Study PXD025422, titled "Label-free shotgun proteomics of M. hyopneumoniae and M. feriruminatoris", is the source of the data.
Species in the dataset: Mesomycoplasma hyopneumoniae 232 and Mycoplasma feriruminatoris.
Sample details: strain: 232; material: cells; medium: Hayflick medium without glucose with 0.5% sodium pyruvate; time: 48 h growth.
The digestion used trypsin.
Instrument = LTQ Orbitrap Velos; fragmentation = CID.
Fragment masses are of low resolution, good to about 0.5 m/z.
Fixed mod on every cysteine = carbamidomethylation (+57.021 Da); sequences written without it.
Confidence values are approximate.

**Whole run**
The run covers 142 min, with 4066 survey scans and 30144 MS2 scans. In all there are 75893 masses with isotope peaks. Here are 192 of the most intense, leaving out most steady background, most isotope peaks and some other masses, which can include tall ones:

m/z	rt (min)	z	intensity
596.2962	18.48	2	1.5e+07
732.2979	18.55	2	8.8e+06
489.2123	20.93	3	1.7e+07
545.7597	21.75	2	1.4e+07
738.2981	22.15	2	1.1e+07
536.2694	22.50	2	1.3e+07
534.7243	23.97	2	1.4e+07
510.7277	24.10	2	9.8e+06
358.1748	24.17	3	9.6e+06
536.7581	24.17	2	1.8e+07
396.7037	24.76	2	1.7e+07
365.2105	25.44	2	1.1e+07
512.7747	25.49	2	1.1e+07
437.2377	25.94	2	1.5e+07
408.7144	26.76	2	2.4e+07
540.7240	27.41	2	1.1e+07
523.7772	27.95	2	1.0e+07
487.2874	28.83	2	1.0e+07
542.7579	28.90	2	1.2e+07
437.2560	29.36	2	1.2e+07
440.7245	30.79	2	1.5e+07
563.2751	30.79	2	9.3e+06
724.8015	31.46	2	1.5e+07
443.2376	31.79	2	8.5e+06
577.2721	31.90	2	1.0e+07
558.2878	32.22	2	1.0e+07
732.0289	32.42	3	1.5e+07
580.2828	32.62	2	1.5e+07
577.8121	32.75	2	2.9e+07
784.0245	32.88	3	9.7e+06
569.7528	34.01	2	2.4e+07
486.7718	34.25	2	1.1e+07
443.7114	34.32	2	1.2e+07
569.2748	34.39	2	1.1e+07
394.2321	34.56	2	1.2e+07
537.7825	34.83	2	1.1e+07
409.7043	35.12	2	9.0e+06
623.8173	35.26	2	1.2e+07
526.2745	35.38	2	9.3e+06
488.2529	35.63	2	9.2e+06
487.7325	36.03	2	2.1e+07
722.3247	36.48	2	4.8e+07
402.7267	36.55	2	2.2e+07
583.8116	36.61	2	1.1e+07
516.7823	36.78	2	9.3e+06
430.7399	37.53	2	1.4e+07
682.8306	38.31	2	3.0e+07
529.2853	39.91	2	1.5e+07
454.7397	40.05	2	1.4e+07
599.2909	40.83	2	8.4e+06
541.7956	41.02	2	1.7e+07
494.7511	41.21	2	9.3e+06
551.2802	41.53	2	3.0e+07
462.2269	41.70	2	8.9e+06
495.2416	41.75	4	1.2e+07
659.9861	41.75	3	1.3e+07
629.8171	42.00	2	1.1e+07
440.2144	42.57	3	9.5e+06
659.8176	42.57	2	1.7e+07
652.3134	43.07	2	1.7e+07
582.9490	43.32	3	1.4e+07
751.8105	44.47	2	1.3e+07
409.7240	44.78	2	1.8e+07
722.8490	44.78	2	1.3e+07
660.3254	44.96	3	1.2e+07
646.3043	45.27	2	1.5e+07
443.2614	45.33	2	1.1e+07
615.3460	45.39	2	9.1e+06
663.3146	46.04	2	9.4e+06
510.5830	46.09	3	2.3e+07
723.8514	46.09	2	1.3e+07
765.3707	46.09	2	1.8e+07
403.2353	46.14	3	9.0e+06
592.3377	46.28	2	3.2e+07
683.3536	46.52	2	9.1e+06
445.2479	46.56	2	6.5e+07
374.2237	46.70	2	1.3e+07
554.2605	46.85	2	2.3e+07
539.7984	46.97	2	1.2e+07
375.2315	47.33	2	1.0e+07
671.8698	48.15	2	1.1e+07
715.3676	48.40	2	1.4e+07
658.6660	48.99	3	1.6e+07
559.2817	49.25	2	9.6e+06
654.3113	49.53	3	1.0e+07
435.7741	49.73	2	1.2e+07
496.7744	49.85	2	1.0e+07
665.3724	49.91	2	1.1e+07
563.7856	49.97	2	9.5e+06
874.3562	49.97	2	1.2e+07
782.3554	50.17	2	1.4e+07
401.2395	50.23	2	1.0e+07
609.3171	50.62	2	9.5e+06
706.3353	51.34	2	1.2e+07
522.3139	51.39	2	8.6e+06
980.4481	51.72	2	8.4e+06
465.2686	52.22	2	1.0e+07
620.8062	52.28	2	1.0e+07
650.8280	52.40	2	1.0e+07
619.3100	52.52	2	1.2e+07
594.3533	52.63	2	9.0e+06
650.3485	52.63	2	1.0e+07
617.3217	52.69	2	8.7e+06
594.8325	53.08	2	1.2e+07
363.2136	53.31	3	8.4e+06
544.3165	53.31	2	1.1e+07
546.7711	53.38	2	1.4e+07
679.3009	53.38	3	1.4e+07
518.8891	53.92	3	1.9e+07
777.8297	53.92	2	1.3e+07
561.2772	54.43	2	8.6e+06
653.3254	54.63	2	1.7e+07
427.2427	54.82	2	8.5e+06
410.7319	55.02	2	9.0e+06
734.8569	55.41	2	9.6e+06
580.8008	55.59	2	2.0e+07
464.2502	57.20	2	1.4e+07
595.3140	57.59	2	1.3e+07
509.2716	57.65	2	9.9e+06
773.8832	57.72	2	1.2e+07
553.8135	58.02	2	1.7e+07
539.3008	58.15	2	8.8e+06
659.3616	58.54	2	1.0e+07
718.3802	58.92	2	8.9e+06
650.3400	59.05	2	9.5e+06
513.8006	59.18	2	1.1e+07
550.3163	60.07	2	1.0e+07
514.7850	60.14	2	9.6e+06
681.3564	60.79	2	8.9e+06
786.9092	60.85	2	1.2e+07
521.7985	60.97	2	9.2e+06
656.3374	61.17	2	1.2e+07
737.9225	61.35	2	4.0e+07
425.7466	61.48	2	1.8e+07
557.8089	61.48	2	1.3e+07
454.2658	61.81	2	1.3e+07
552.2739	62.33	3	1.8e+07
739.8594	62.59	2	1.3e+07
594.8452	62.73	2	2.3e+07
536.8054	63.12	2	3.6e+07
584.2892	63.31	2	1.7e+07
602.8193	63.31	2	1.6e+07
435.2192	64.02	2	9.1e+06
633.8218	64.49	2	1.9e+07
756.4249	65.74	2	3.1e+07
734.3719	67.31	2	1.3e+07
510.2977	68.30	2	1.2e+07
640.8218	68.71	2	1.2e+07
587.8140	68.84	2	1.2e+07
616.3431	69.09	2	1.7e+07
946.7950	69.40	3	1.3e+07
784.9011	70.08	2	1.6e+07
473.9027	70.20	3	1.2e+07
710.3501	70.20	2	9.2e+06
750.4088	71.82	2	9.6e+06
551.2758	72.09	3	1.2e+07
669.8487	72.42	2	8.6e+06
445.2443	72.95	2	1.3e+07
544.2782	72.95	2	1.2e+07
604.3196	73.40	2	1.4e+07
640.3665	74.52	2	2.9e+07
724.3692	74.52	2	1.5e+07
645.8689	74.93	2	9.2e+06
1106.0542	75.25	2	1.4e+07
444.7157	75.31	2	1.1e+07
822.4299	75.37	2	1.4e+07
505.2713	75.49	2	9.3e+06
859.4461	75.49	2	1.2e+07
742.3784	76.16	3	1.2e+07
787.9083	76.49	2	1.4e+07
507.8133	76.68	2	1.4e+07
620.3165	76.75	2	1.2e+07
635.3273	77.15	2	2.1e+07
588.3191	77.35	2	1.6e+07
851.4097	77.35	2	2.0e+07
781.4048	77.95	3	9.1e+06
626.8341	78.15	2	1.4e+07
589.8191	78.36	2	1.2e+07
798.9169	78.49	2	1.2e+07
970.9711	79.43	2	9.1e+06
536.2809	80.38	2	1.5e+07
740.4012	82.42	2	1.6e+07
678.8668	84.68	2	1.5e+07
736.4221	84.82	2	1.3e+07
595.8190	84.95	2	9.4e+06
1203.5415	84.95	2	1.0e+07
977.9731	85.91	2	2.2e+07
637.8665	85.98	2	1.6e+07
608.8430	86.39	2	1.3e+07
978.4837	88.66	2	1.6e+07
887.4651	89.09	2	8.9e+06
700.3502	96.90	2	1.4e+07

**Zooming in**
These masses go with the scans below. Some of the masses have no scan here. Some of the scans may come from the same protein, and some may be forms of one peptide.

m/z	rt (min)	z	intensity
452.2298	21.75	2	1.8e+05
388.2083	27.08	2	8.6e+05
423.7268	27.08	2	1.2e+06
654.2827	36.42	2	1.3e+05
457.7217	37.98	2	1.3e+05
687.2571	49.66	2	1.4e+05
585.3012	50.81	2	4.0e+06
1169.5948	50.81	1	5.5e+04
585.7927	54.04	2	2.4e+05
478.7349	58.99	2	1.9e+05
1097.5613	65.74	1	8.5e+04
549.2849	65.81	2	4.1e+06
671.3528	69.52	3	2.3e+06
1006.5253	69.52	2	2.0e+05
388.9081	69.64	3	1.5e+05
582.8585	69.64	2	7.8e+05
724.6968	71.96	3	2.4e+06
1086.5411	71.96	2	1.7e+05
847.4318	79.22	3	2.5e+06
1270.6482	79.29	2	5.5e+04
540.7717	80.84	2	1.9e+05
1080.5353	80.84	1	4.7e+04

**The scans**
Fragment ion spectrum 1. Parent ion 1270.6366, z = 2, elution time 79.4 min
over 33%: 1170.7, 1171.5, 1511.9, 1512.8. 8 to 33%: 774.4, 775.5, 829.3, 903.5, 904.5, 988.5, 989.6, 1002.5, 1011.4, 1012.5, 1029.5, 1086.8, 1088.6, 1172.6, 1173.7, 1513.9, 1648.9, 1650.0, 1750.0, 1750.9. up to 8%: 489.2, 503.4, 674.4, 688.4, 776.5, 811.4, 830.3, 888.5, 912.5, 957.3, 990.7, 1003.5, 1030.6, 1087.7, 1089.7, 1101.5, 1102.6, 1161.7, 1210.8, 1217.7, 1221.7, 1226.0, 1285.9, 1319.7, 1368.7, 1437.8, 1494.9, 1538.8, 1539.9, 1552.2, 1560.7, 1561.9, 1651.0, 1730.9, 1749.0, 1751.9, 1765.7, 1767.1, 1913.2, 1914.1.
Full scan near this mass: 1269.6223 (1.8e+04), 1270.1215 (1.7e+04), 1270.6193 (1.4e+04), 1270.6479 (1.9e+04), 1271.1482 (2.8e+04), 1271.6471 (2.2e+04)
Suggested sequence: TVPACVYTHPEIAVVGLTEEQAR
Probability: 90%
Source protein: Dihydrolipoyl dehydrogenase (pdhD, Q600F1, Mesomycoplasma hyopneumoniae)
Annotated peaks: y14 1511.9, y14 M+1 1512.8, y21(2+) 1170.7, y8 903.5, b9 1029.5, y9 1002.5, y15 1648.9, b9-H2O 1011.4, y11 1172.6, y15 M+1 1650.0, y16 1750.0, y16 M+1 1750.9, b9-H2O M+1 1012.5, y19(2+) 1086.8, y8 M+1 904.5, y11 M+1 1173.7, b9 M+1 1030.6, y10 1101.5, b12 1368.7, y4 503.4, b14 1538.8, y9 M+1 1003.5, y14-NH3 1494.9, y10 M+1 1102.6, y21-H2O(2+) 1161.7

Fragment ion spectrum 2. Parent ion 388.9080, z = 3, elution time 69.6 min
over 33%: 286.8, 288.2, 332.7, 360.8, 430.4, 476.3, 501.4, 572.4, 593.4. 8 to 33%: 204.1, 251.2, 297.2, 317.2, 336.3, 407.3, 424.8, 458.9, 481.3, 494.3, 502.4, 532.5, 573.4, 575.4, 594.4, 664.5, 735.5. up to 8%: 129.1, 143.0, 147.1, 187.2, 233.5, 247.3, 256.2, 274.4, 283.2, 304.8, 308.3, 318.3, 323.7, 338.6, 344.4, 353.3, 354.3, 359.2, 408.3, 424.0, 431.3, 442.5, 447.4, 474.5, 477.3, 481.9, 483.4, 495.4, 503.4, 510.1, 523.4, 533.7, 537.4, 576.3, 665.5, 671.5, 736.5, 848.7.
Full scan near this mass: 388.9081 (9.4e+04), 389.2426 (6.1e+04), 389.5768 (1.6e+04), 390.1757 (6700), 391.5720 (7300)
Suggested sequence: HAVVSVAAILGK
Probability: 99%
Source protein: Dihydrolipoyl dehydrogenase (pdhD, Q600F1, Mesomycoplasma hyopneumoniae)
Annotated peaks: b7(2+) 332.7, y6 572.4, y5 501.4, b6 593.4, y6(2+) 286.8, y4 430.4, b5-H2O 476.3, b6-H2O(2+) 288.2, b5 494.3, b10(2+) 481.3, y3 317.2, b9(2+) 424.8, y7(2+) 336.3, b7 664.5, b6(2+) 297.2, y2 204.1, y6 M+1 573.4, b6-H2O 575.4, b6 M+1 594.4, b8 735.5, b4 407.3, y5 M+1 502.4, y5(2+) 251.2, y4 M+1 431.3, b5-H2O M+1 477.3, y7 671.5, b5 M+1 495.4, b9 848.7, b7 M+1 665.5, b6-H2O M+1 576.3, y2-NH3 187.2, y1 147.1, b4 M+1 408.3, b8 M+1 736.5, b3 308.3, y5-H2O 483.4, y1-H2O 129.1

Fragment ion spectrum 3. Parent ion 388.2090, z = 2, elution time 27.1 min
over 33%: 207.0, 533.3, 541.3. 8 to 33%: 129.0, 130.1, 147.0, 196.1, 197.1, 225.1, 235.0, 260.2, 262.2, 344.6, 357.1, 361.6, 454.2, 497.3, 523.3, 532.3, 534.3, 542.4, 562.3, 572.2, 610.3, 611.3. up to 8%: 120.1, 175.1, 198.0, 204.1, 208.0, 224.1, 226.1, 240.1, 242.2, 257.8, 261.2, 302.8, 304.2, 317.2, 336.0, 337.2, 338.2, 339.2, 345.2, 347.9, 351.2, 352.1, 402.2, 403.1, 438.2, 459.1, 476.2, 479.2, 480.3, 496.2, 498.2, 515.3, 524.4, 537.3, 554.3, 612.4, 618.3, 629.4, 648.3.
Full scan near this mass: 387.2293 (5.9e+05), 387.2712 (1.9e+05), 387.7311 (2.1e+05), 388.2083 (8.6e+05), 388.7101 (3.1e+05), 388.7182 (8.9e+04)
Suggested sequence: SFSHIGK
Probability: 99%
Source protein: Dihydrolipoyl dehydrogenase (pdhD, Q600F1, Mesomycoplasma hyopneumoniae)
Annotated peaks: y5 541.3, a2 207.0, y5 M+1 542.4, b2 235.0, y4 454.2, y1 147.0, y1-H2O 129.0, y6(2+) 344.6, b5 572.2, imm(F) 120.1, y3 317.2, b4 459.1, y2 204.1, b5-H2O 554.3, b6 629.4

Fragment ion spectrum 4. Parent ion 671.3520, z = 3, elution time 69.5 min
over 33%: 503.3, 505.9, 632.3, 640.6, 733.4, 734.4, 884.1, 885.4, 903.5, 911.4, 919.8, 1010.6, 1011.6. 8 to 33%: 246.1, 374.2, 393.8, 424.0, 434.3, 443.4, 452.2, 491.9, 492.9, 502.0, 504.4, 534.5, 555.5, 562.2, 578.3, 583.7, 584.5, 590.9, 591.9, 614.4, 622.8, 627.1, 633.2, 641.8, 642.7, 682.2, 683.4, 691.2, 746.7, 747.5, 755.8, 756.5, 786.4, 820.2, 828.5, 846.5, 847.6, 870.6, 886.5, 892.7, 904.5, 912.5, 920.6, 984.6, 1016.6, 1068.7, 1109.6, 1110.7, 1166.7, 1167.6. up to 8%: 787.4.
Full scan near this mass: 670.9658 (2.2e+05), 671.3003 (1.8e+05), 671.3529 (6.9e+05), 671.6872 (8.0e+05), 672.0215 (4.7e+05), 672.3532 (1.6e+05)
Compared with scan 1, the neutral mass is about 528.22 Da lighter. Shared peaks include that scan's y4 and y8. Shifted by that mass: that scan's b14 to 1010.6 (b9 here).
Suggested sequence: VYTHPEIAVVGLTEEQAR
Probability: 99%
Source protein: Dihydrolipoyl dehydrogenase (pdhD, Q600F1, Mesomycoplasma hyopneumoniae)
Annotated peaks: y6 733.4, y5 632.3, b9 1010.6, y4 503.3, y8 903.5, b12(2+) 640.6, y8-H2O 885.4, b17(2+) 919.8, b9(2+) 505.9, y6 M+1 734.4, b9 M+1 1011.6, b16(2+) 884.1, b8 911.4, y5 M+1 633.2, y8 M+1 904.5, b13(2+) 691.2, b10(2+) 555.5, y9-H2O(2+) 492.9, b11 1166.7, y7 846.5, y9(2+) 502.0, b10 1109.6, b15(2+) 820.2, b8 M+1 912.5, y4 M+1 504.4, b10 M+1 1110.7, y7 M+1 847.6, y3 374.2, y2 246.1, y8(2+) 452.2, y9-H2O 984.6, y14(2+) 756.5

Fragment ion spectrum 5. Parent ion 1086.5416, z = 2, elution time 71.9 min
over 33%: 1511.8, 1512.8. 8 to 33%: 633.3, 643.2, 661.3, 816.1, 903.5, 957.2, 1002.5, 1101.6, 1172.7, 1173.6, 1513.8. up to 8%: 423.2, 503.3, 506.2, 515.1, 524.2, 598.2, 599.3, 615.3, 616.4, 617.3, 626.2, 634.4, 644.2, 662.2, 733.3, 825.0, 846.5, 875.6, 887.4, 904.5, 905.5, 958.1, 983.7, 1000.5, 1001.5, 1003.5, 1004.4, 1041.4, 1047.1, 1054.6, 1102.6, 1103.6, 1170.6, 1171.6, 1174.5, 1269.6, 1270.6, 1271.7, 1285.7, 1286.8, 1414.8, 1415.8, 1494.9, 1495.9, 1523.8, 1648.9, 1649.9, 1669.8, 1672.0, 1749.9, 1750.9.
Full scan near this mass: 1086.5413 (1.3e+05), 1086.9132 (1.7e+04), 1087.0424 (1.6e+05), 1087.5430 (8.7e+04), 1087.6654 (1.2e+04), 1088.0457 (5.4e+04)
Relative to scan 4, this peptide measures about 160.03 Da heavier. The peaks in common include scan 4's y4, y6, y7 and y8. Moved by the same mass: that scan's b9 to 1170.6 (b10 here), b10 to 1269.6 (b11 here).
Suggested sequence: CVYTHPEIAVVGLTEEQAR
Probability: 99%
Source protein: Dihydrolipoyl dehydrogenase (pdhD, Q600F1, Mesomycoplasma hyopneumoniae)
Annotated peaks: y14 1511.8, y14 M+1 1512.8, y8 903.5, y11 1172.7, y9 1002.5, y15-H2O(2+) 816.1, y11 M+1 1173.6, a5 633.3, b5 661.3, y17(2+) 957.2, y10 1101.6, b5-H2O 643.2, y12 1285.7, y9 M+1 1003.5, b11 1269.6, y8 M+1 904.5, b8 1000.5, y15 1648.9, b10 1170.6, b11 M+1 1270.6, y15(2+) 825.0, y6 733.3, y13 1414.8, y15 M+1 1649.9, y14-NH3 1494.9, y5-NH3 615.3, y10 M+1 1102.6, b7 887.4, b5 M+1 662.2, y12 M+1 1286.8, y16(2+) 875.6, b10 M+1 1171.6, y7 846.5, b8 M+1 1001.5, y16 1749.9, y4 503.3, b4-H2O 506.2, b4 524.2, y16 M+1 1750.9, y13 M+1 1415.8, b3 423.2, b15 1669.8, y14-NH3 M+1 1495.9

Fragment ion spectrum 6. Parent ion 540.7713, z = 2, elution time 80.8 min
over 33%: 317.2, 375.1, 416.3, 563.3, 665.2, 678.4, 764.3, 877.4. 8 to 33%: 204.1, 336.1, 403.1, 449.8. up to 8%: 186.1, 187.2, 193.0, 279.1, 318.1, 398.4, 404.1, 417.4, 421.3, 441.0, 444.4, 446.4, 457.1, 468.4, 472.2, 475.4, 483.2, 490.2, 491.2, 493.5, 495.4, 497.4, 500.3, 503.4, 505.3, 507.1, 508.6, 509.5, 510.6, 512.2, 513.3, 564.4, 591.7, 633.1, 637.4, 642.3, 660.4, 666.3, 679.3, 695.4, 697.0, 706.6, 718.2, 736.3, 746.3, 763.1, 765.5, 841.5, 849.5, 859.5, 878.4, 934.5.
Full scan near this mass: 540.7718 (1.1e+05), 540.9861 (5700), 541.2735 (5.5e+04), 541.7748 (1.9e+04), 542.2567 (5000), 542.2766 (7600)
Suggested sequence: [Gln->pyro-Glu]-QAGYDFVIGK
Probability: 99%
Source protein: Dihydrolipoyl dehydrogenase (pdhD, Q600F1, Mesomycoplasma hyopneumoniae)
Annotated peaks: y6 678.4, b8 877.4, b7 764.3, y5 563.3, y3 317.2, a4 375.1, y4 416.3, b6 665.2, y2 204.1, b4 403.1, y8(2+) 449.8, b8 M+1 878.4, y6 M+1 679.3, b9 934.5, y6-H2O 660.4, b8-H2O 859.5, b7 M+1 765.5, b5-H2O 500.3, b7-H2O 746.3, y2-H2O 186.1, y7(2+) 421.3, y7 841.5, y4 M+1 417.4, a8 849.5, y5 M+1 564.4, b6 M+1 666.3, b4 M+1 404.1

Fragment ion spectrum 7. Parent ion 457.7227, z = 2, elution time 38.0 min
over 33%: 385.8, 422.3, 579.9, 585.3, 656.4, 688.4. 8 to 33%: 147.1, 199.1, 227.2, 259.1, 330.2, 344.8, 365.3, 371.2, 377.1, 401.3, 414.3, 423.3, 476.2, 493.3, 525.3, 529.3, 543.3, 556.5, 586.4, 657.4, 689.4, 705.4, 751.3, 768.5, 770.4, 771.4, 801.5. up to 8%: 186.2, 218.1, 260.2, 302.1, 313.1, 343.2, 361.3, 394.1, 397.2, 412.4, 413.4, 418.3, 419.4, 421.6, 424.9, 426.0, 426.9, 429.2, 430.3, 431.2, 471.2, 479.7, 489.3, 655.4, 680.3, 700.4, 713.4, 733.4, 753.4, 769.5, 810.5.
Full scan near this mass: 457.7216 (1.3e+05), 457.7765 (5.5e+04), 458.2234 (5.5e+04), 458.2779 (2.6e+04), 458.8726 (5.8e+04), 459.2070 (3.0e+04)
Suggested sequence: SGNAYGFAK
Probability: 99%
Source protein: Dihydrolipoyl dehydrogenase (pdhD, Q600F1, Mesomycoplasma hyopneumoniae)
Annotated peaks: y5 585.3, y4 422.3, y6 656.4, y7(2+) 385.8, b4 330.2, y7 770.4, y5 M+1 586.4, b3 259.1, b5-NH3 476.2, b8 768.5, y6 M+1 657.4, y4 M+1 423.3, y8(2+) 414.3, b5 493.3, b8-NH3 751.3, y7 M+1 771.4, y1 147.1, y3 365.3, y2 218.1, a4 302.1, y8-NH3 810.5, b7-NH3 680.3, y7-NH3 753.4, b8 M+1 769.5, b4-NH3 313.1

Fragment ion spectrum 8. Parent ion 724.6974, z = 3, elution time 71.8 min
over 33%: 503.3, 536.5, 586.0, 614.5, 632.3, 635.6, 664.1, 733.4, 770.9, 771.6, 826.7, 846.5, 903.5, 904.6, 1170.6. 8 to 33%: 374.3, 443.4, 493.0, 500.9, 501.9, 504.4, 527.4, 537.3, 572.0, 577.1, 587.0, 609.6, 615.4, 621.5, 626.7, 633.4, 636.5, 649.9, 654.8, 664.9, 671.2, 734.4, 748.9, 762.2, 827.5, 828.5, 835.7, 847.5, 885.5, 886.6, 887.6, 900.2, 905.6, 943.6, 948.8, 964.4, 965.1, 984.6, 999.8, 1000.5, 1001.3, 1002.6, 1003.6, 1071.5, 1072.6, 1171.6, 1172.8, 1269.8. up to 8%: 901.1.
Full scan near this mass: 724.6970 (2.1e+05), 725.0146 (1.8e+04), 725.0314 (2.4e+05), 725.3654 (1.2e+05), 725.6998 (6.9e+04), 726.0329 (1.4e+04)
Same neutral mass as scan 5, at another charge and at about the same time. Recurring here: scan 5's b10, b11, y4, y6, y7, y8 and y9.
Suggested sequence: CVYTHPEIAVVGLTEEQAR
Probability: 99%
Source protein: Dihydrolipoyl dehydrogenase (pdhD, Q600F1, Mesomycoplasma hyopneumoniae)
Annotated peaks: b12(2+) 664.1, y5 632.3, y8 903.5, b10(2+) 586.0, b9(2+) 536.5, y4 503.3, b11(2+) 635.6, y6 733.4, y8 M+1 904.6, b14(2+) 770.9, b10 1170.6, y7 846.5, b16(2+) 900.2, y6 M+1 734.4, b18(2+) 999.8, b9 1071.5, y5 M+1 633.4, b10 M+1 1171.6, y9 1002.6, b9 M+1 1072.6, y7 M+1 847.5, b15(2+) 835.7, y3 374.3, y9(2+) 501.9, y4 M+1 504.4, y9-H2O 984.6, b8(2+) 500.9, b12-H2O(2+) 654.8, b11 1269.8, b9-H2O(2+) 527.4, y9 M+1 1003.6

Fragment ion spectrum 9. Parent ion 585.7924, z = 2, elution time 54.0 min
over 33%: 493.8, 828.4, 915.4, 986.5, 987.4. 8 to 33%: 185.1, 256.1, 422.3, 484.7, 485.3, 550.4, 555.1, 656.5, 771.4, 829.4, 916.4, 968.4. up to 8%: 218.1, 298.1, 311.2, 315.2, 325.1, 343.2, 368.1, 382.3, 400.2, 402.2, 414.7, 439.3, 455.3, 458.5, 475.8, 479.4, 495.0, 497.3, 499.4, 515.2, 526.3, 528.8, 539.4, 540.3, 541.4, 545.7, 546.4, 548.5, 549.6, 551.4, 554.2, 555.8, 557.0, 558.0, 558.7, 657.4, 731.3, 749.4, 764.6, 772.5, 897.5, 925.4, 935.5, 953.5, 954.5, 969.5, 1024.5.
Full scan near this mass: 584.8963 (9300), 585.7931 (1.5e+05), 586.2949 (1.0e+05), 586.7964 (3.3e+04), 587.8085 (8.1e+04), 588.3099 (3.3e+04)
Relative to scan 7, this peptide measures about 256.14 Da heavier. The peaks in common include that scan's y2, y4, y6 and y8(2+). Shifted by that mass: that scan's b3 to 515.2 (b6 here), b5 to 749.4 (b8 here), b8 to 1024.5 (b11 here).
Suggested sequence: AIASGN[Deamidated]AYGFAK
Probability: 99%
Source protein: Dihydrolipoyl dehydrogenase (pdhD, Q600F1, Mesomycoplasma hyopneumoniae)
Annotated peaks: y10 986.5, y9 915.4, y8 828.4, y10(2+) 493.8, y10 M+1 987.4, y10-H2O(2+) 484.7, y7 771.4, y9 M+1 916.4, y8 M+1 829.4, y4 422.3, b2 185.1, y11(2+) 550.4, b3 256.1, y10-H2O 968.4, y6 656.5, y7 M+1 772.5, b8 749.4, b4 343.2, b10 953.5, b8-H2O 731.3, y2 218.1, y6 M+1 657.4, b5 400.2, b10 M+1 954.5, y8(2+) 414.7, y9-H2O 897.5, b6-H2O 497.3, a4 315.2, b11 1024.5, a10 925.4, b5-H2O 382.3, b4-H2O 325.1, b6 515.2, b10-H2O 935.5

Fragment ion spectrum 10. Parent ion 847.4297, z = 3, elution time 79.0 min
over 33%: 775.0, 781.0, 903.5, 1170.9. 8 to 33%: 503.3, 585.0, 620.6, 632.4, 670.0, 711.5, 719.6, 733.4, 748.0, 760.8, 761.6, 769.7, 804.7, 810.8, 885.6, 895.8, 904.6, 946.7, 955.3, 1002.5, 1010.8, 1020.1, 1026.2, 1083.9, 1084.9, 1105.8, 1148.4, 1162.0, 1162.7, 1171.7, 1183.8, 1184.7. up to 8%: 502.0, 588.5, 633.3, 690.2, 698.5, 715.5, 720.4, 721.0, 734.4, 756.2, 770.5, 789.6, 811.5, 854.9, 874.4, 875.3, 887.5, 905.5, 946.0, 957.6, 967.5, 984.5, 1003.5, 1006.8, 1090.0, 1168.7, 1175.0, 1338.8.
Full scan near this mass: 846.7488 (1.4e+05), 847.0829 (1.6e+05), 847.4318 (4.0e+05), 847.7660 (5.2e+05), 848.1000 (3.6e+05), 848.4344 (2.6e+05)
Same neutral mass as scan 1, at another charge and at about the same time. The peaks in common include scan 1's y4, y8, y9 and y21(2+).
Suggested sequence: TVPACVYTHPEIAVVGLTEEQAR
Probability: 99%
Source protein: Dihydrolipoyl dehydrogenase (pdhD, Q600F1, Mesomycoplasma hyopneumoniae)
Annotated peaks: y21(3+) 781.0, y21(2+) 1170.9, y8 903.5, y6 733.4, b22(2+) 1183.8, y5 632.4, b21(2+) 1148.4, y9 1002.5, b18(2+) 955.3, b19-H2O(2+) 1010.8, b13-H2O(2+) 711.5, y4 503.3, y8-H2O 885.6, b18-H2O(2+) 946.0, y5 M+1 633.3, y18(2+) 1006.8, b8-H2O 874.4, y9 M+1 1003.5, y6-H2O 715.5, y9-H2O 984.5, y9(2+) 502.0, y6 M+1 734.4

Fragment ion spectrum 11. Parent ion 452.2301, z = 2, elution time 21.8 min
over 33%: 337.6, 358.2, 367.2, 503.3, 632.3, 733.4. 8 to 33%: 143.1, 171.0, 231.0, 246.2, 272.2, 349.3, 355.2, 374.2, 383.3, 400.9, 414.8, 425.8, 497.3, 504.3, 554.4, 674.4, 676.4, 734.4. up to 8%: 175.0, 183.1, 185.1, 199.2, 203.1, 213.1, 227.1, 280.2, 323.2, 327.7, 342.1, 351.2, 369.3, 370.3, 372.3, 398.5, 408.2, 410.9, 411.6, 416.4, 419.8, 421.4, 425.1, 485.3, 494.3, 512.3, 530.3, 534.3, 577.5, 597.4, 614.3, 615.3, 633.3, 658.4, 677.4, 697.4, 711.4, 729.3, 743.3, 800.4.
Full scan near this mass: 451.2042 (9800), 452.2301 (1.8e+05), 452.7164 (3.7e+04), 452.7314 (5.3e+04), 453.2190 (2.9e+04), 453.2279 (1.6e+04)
Relative to scan 4, this peptide measures about 1108.59 Da lighter. The peaks in common include that scan's y2, y3, y4, y5 and y6.
Suggested sequence: GLTEEQAR
Probability: 99%
Source protein: Dihydrolipoyl dehydrogenase (pdhD, Q600F1, Mesomycoplasma hyopneumoniae)
Annotated peaks: y6(2+) 367.2, y6-H2O(2+) 358.2, y4 503.3, y6 733.4, y5 632.3, y3 374.2, b4-H2O 383.3, y7-H2O(2+) 414.8, y2 246.2, b2 171.0, y4 M+1 504.3, b3 272.2, a2 143.1, y6 M+1 734.4, b5-H2O 512.3, b5 530.3, y5 M+1 633.3, b6 658.4, y4-H2O 485.3, b7 729.3, y5-H2O 614.3, b7-H2O 711.4

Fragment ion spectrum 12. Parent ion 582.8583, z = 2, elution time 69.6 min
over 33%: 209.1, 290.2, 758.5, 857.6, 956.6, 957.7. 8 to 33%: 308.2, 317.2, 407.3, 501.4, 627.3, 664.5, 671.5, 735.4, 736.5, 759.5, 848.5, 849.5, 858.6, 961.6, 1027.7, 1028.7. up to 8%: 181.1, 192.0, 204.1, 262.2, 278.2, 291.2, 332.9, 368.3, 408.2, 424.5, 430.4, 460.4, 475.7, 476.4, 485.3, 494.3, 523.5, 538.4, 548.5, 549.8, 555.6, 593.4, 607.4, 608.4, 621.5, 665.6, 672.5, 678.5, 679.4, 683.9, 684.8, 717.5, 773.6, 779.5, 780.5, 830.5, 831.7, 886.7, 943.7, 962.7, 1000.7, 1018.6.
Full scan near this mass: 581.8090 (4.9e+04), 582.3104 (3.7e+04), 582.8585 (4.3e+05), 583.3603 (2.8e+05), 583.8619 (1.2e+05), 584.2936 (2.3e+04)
Same neutral mass as scan 2, in a different charge state and at about the same time. Shared peaks include scan 2's b7, b8, b9, y2, y3, y4, y5 and y7.
Suggested sequence: HAVVSVAAILGK
Probability: 99%
Source protein: Dihydrolipoyl dehydrogenase (pdhD, Q600F1, Mesomycoplasma hyopneumoniae)
Annotated peaks: y10 956.6, y9 857.6, y8 758.5, y10 M+1 957.7, b2 209.1, b3-H2O 290.2, y11 1027.7, b8 735.4, y9 M+1 858.6, b9 848.5, b3 308.2, b4 407.3, y3 317.2, y8 M+1 759.5, y11 M+1 1028.7, b8 M+1 736.5, b9 M+1 849.5, b10 961.6, b7 664.5, y5 501.4, y7 671.5, y2 204.1, y4 430.4, b8-H2O 717.5, b9-H2O 830.5, b5-H2O 476.4, b11 1018.6, b5 494.3, b10 M+1 962.7, b7 M+1 665.6, b10-H2O 943.7, a2 181.1, b6 593.4, b4 M+1 408.2, y7 M+1 672.5

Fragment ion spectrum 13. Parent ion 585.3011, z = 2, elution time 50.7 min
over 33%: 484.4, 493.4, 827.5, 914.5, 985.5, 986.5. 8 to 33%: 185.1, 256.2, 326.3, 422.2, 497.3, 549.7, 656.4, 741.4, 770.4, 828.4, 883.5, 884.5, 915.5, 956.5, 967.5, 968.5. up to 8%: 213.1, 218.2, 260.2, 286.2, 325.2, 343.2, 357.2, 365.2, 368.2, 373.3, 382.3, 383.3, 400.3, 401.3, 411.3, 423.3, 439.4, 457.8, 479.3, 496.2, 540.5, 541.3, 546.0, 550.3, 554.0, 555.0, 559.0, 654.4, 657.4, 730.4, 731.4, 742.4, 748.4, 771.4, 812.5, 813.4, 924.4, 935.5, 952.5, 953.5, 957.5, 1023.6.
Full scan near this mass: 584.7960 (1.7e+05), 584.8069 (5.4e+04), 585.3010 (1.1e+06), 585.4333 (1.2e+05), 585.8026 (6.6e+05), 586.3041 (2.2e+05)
Compared with scan 9, this peptide measures about 0.98 Da lighter. Shared peaks include scan 9's b2, b3, b4, b5, y2, y4, y6 and y10(2+).
Suggested sequence: AIASGNAYGFAK
Probability: 99%
Source protein: Dihydrolipoyl dehydrogenase (pdhD, Q600F1, Mesomycoplasma hyopneumoniae)
Annotated peaks: y10 985.5, y10(2+) 493.4, y9 914.5, y10 M+1 986.5, y8 827.5, y10-H2O(2+) 484.4, y9 M+1 915.5, y7 770.4, y4 422.2, b2 185.1, y8 M+1 828.4, y10-H2O 967.5, y6 656.4, y10-H2O M+1 968.5, b3 256.2, y11(2+) 549.7, b6-NH3 497.3, y7 M+1 771.4, y2 218.2, b4 343.2, y3 365.2, b8 748.4, b8-NH3 731.4, b5 400.3, y4 M+1 423.3, y6 M+1 657.4, b4-H2O 325.2, b10 952.5, b5-H2O 382.3, a10 924.4, b11 1023.6, b10-NH3 935.5, b6-H2O 496.2, b8-H2O 730.4, y9(2+) 457.8, b10 M+1 953.5

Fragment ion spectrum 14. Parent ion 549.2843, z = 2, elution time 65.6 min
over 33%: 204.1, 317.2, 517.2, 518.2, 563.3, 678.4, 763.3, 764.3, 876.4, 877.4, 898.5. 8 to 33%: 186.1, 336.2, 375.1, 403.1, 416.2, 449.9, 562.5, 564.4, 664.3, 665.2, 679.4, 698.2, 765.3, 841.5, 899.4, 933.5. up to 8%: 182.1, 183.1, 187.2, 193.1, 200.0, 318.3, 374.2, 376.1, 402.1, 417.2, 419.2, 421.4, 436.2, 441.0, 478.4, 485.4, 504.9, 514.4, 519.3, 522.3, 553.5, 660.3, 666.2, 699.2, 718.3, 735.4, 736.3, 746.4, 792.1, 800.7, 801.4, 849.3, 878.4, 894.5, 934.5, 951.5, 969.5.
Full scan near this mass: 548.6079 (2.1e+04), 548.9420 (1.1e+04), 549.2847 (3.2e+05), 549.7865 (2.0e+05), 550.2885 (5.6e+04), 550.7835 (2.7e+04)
Relative to scan 6, the neutral mass is about 17.03 Da heavier. The peaks in common include that scan's y2, y3, y4, y5, y6, y7, y7(2+) and y8(2+). Shifted by that mass: that scan's b8 to 894.5.
Suggested sequence: QAGYDFVIGK
Probability: 99%
Source protein: Dihydrolipoyl dehydrogenase (pdhD, Q600F1, Mesomycoplasma hyopneumoniae)
Annotated peaks: y6 678.4, y5 563.3, b7-NH3 764.3, b5-H2O 517.2, y8 898.5, y3 317.2, b7-H2O 763.3, y2 204.1, b8-H2O 876.4, b6-NH3 665.2, y4 416.2, b6-H2O 664.3, y6 M+1 679.4, y5 M+1 564.4, y8 M+1 899.4, b7-NH3 M+1 765.3, b9-H2O 933.5, b4-NH3 403.1, y2-H2O 186.1, y7 841.5, y8(2+) 449.9, b4-H2O 402.1, b6-NH3 M+1 666.2, b2-H2O 182.1, y4 M+1 417.2, y9 969.5, b2 200.0, y7(2+) 421.4, b8 894.5, y6-H2O 660.3

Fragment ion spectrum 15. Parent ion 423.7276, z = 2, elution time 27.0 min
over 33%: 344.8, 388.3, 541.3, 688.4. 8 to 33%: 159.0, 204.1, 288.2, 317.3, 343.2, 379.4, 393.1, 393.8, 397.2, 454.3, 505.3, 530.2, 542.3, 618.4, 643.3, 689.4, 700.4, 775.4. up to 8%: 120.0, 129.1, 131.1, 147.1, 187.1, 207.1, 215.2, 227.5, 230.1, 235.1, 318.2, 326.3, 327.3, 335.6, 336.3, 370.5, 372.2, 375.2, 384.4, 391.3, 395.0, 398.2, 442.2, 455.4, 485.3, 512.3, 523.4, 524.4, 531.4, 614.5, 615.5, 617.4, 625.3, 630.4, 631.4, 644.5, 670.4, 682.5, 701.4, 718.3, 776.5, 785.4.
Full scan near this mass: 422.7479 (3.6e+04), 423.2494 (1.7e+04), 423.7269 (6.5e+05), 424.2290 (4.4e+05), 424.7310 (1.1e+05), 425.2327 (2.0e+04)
Relative to scan 3, this peptide measures about 71.04 Da heavier. The two peak together, so the shorter may have broken off the longer in the ion source. The peaks in common include that scan's y1, y2, y3, y4, y5 and y6(2+). Moved by the same mass: that scan's b4 to 530.2 (b5 here), b5 to 643.3 (b6 here), b6 to 700.4 (b7 here).
Suggested sequence: ASFSHIGK
Probability: 99%
Source protein: Dihydrolipoyl dehydrogenase (pdhD, Q600F1, Mesomycoplasma hyopneumoniae)
Annotated peaks: y7(2+) 388.3, y6(2+) 344.8, y5 541.3, y6 688.4, b4 393.1, y7-H2O(2+) 379.4, y6 M+1 689.4, b6 643.3, y4 454.3, y5 M+1 542.3, y3 317.3, y2 204.1, b2 159.0, b5 530.2, y7 775.4, b3-H2O 288.2, b7 700.4, a2 131.1, y7 M+1 776.5, b5-H2O 512.3, y2-NH3 187.1, y5-H2O 523.4, y6-H2O 670.4, y1 147.1, b6 M+1 644.5, imm(F) 120.0, b6-H2O 625.3, b4-H2O 375.2, y4 M+1 455.4, y1-H2O 129.1, b7 M+1 701.4, b5 M+1 531.4

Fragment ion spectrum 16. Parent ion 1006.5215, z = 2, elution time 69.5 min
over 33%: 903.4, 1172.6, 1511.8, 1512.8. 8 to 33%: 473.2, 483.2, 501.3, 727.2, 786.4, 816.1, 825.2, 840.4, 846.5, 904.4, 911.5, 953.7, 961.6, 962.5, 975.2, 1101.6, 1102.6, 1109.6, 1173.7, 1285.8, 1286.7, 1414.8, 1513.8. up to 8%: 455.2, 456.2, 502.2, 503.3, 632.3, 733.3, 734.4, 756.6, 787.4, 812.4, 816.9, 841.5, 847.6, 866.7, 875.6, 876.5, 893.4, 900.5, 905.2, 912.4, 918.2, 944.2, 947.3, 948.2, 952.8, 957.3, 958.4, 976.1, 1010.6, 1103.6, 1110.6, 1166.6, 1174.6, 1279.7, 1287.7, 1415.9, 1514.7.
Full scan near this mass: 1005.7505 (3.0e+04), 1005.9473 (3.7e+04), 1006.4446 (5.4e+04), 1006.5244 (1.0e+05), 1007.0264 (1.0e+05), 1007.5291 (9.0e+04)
The same neutral mass as scan 4, in a different charge state and at about the same time. The peaks in common include that scan's b10, b11, y4, y5, y6, y7, y8 and y14(2+).
Suggested sequence: VYTHPEIAVVGLTEEQAR
Probability: 99%
Source protein: Dihydrolipoyl dehydrogenase (pdhD, Q600F1, Mesomycoplasma hyopneumoniae)
Annotated peaks: y14 1511.8, y14 M+1 1512.8, y11 1172.6, y8 903.4, y15-H2O(2+) 816.1, y8 M+1 904.4, y11 M+1 1173.7, y10 1101.6, y15(2+) 825.2, y12 1285.8, b4 501.3, b8 911.5, y10 M+1 1102.6, b10 1109.6, y13 1414.8, b7 840.4, y12 M+1 1286.7, a4 473.2, b4-H2O 483.2, y7 846.5, b6 727.2, a7 812.4, y6 733.3, b10 M+1 1110.6, y13 M+1 1415.9, b7 M+1 841.5, b8-H2O 893.4, y4 503.3, b9 1010.6, b11 1166.6, y6 M+1 734.4, b8 M+1 912.4, b12 1279.7, y5 632.3, b4 M+1 502.2, y14(2+) 756.6

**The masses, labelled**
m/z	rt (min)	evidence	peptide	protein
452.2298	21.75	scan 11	GLTEEQAR	pdhD
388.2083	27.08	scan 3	SFSHIGK	pdhD
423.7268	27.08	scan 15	ASFSHIGK	pdhD
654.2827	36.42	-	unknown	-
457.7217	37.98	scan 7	SGNAYGFAK	pdhD
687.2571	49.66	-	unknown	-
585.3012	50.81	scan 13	AIASGNAYGFAK	pdhD
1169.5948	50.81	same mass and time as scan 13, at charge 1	AIASGNAYGFAK	pdhD
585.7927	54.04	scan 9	AIASGN[Deamidated]AYGFAK	pdhD
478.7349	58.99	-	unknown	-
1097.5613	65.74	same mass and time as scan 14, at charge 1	QAGYDFVIGK	pdhD
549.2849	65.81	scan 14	QAGYDFVIGK	pdhD
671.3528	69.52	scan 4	VYTHPEIAVVGLTEEQAR	pdhD
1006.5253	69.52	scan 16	VYTHPEIAVVGLTEEQAR	pdhD
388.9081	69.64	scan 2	HAVVSVAAILGK	pdhD
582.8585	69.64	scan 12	HAVVSVAAILGK	pdhD
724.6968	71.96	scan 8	CVYTHPEIAVVGLTEEQAR	pdhD
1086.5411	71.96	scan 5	CVYTHPEIAVVGLTEEQAR	pdhD
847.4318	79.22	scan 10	TVPACVYTHPEIAVVGLTEEQAR	pdhD
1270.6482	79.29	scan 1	TVPACVYTHPEIAVVGLTEEQAR	pdhD
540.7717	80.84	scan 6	[Gln->pyro-Glu]-QAGYDFVIGK	pdhD
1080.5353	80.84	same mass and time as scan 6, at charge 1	[Gln->pyro-Glu]-QAGYDFVIGK	pdhD

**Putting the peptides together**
- Scans 1, 2, 3, 4, 5, 6, 7, 8, 9, 10, 11, 12, 13, 14, 15 and 16: 10 peptides of Dihydrolipoyl dehydrogenase (pdhD, Q600F1, Mesomycoplasma hyopneumoniae). These scans cover residues 475-486 and 494-546 of its 615 residues.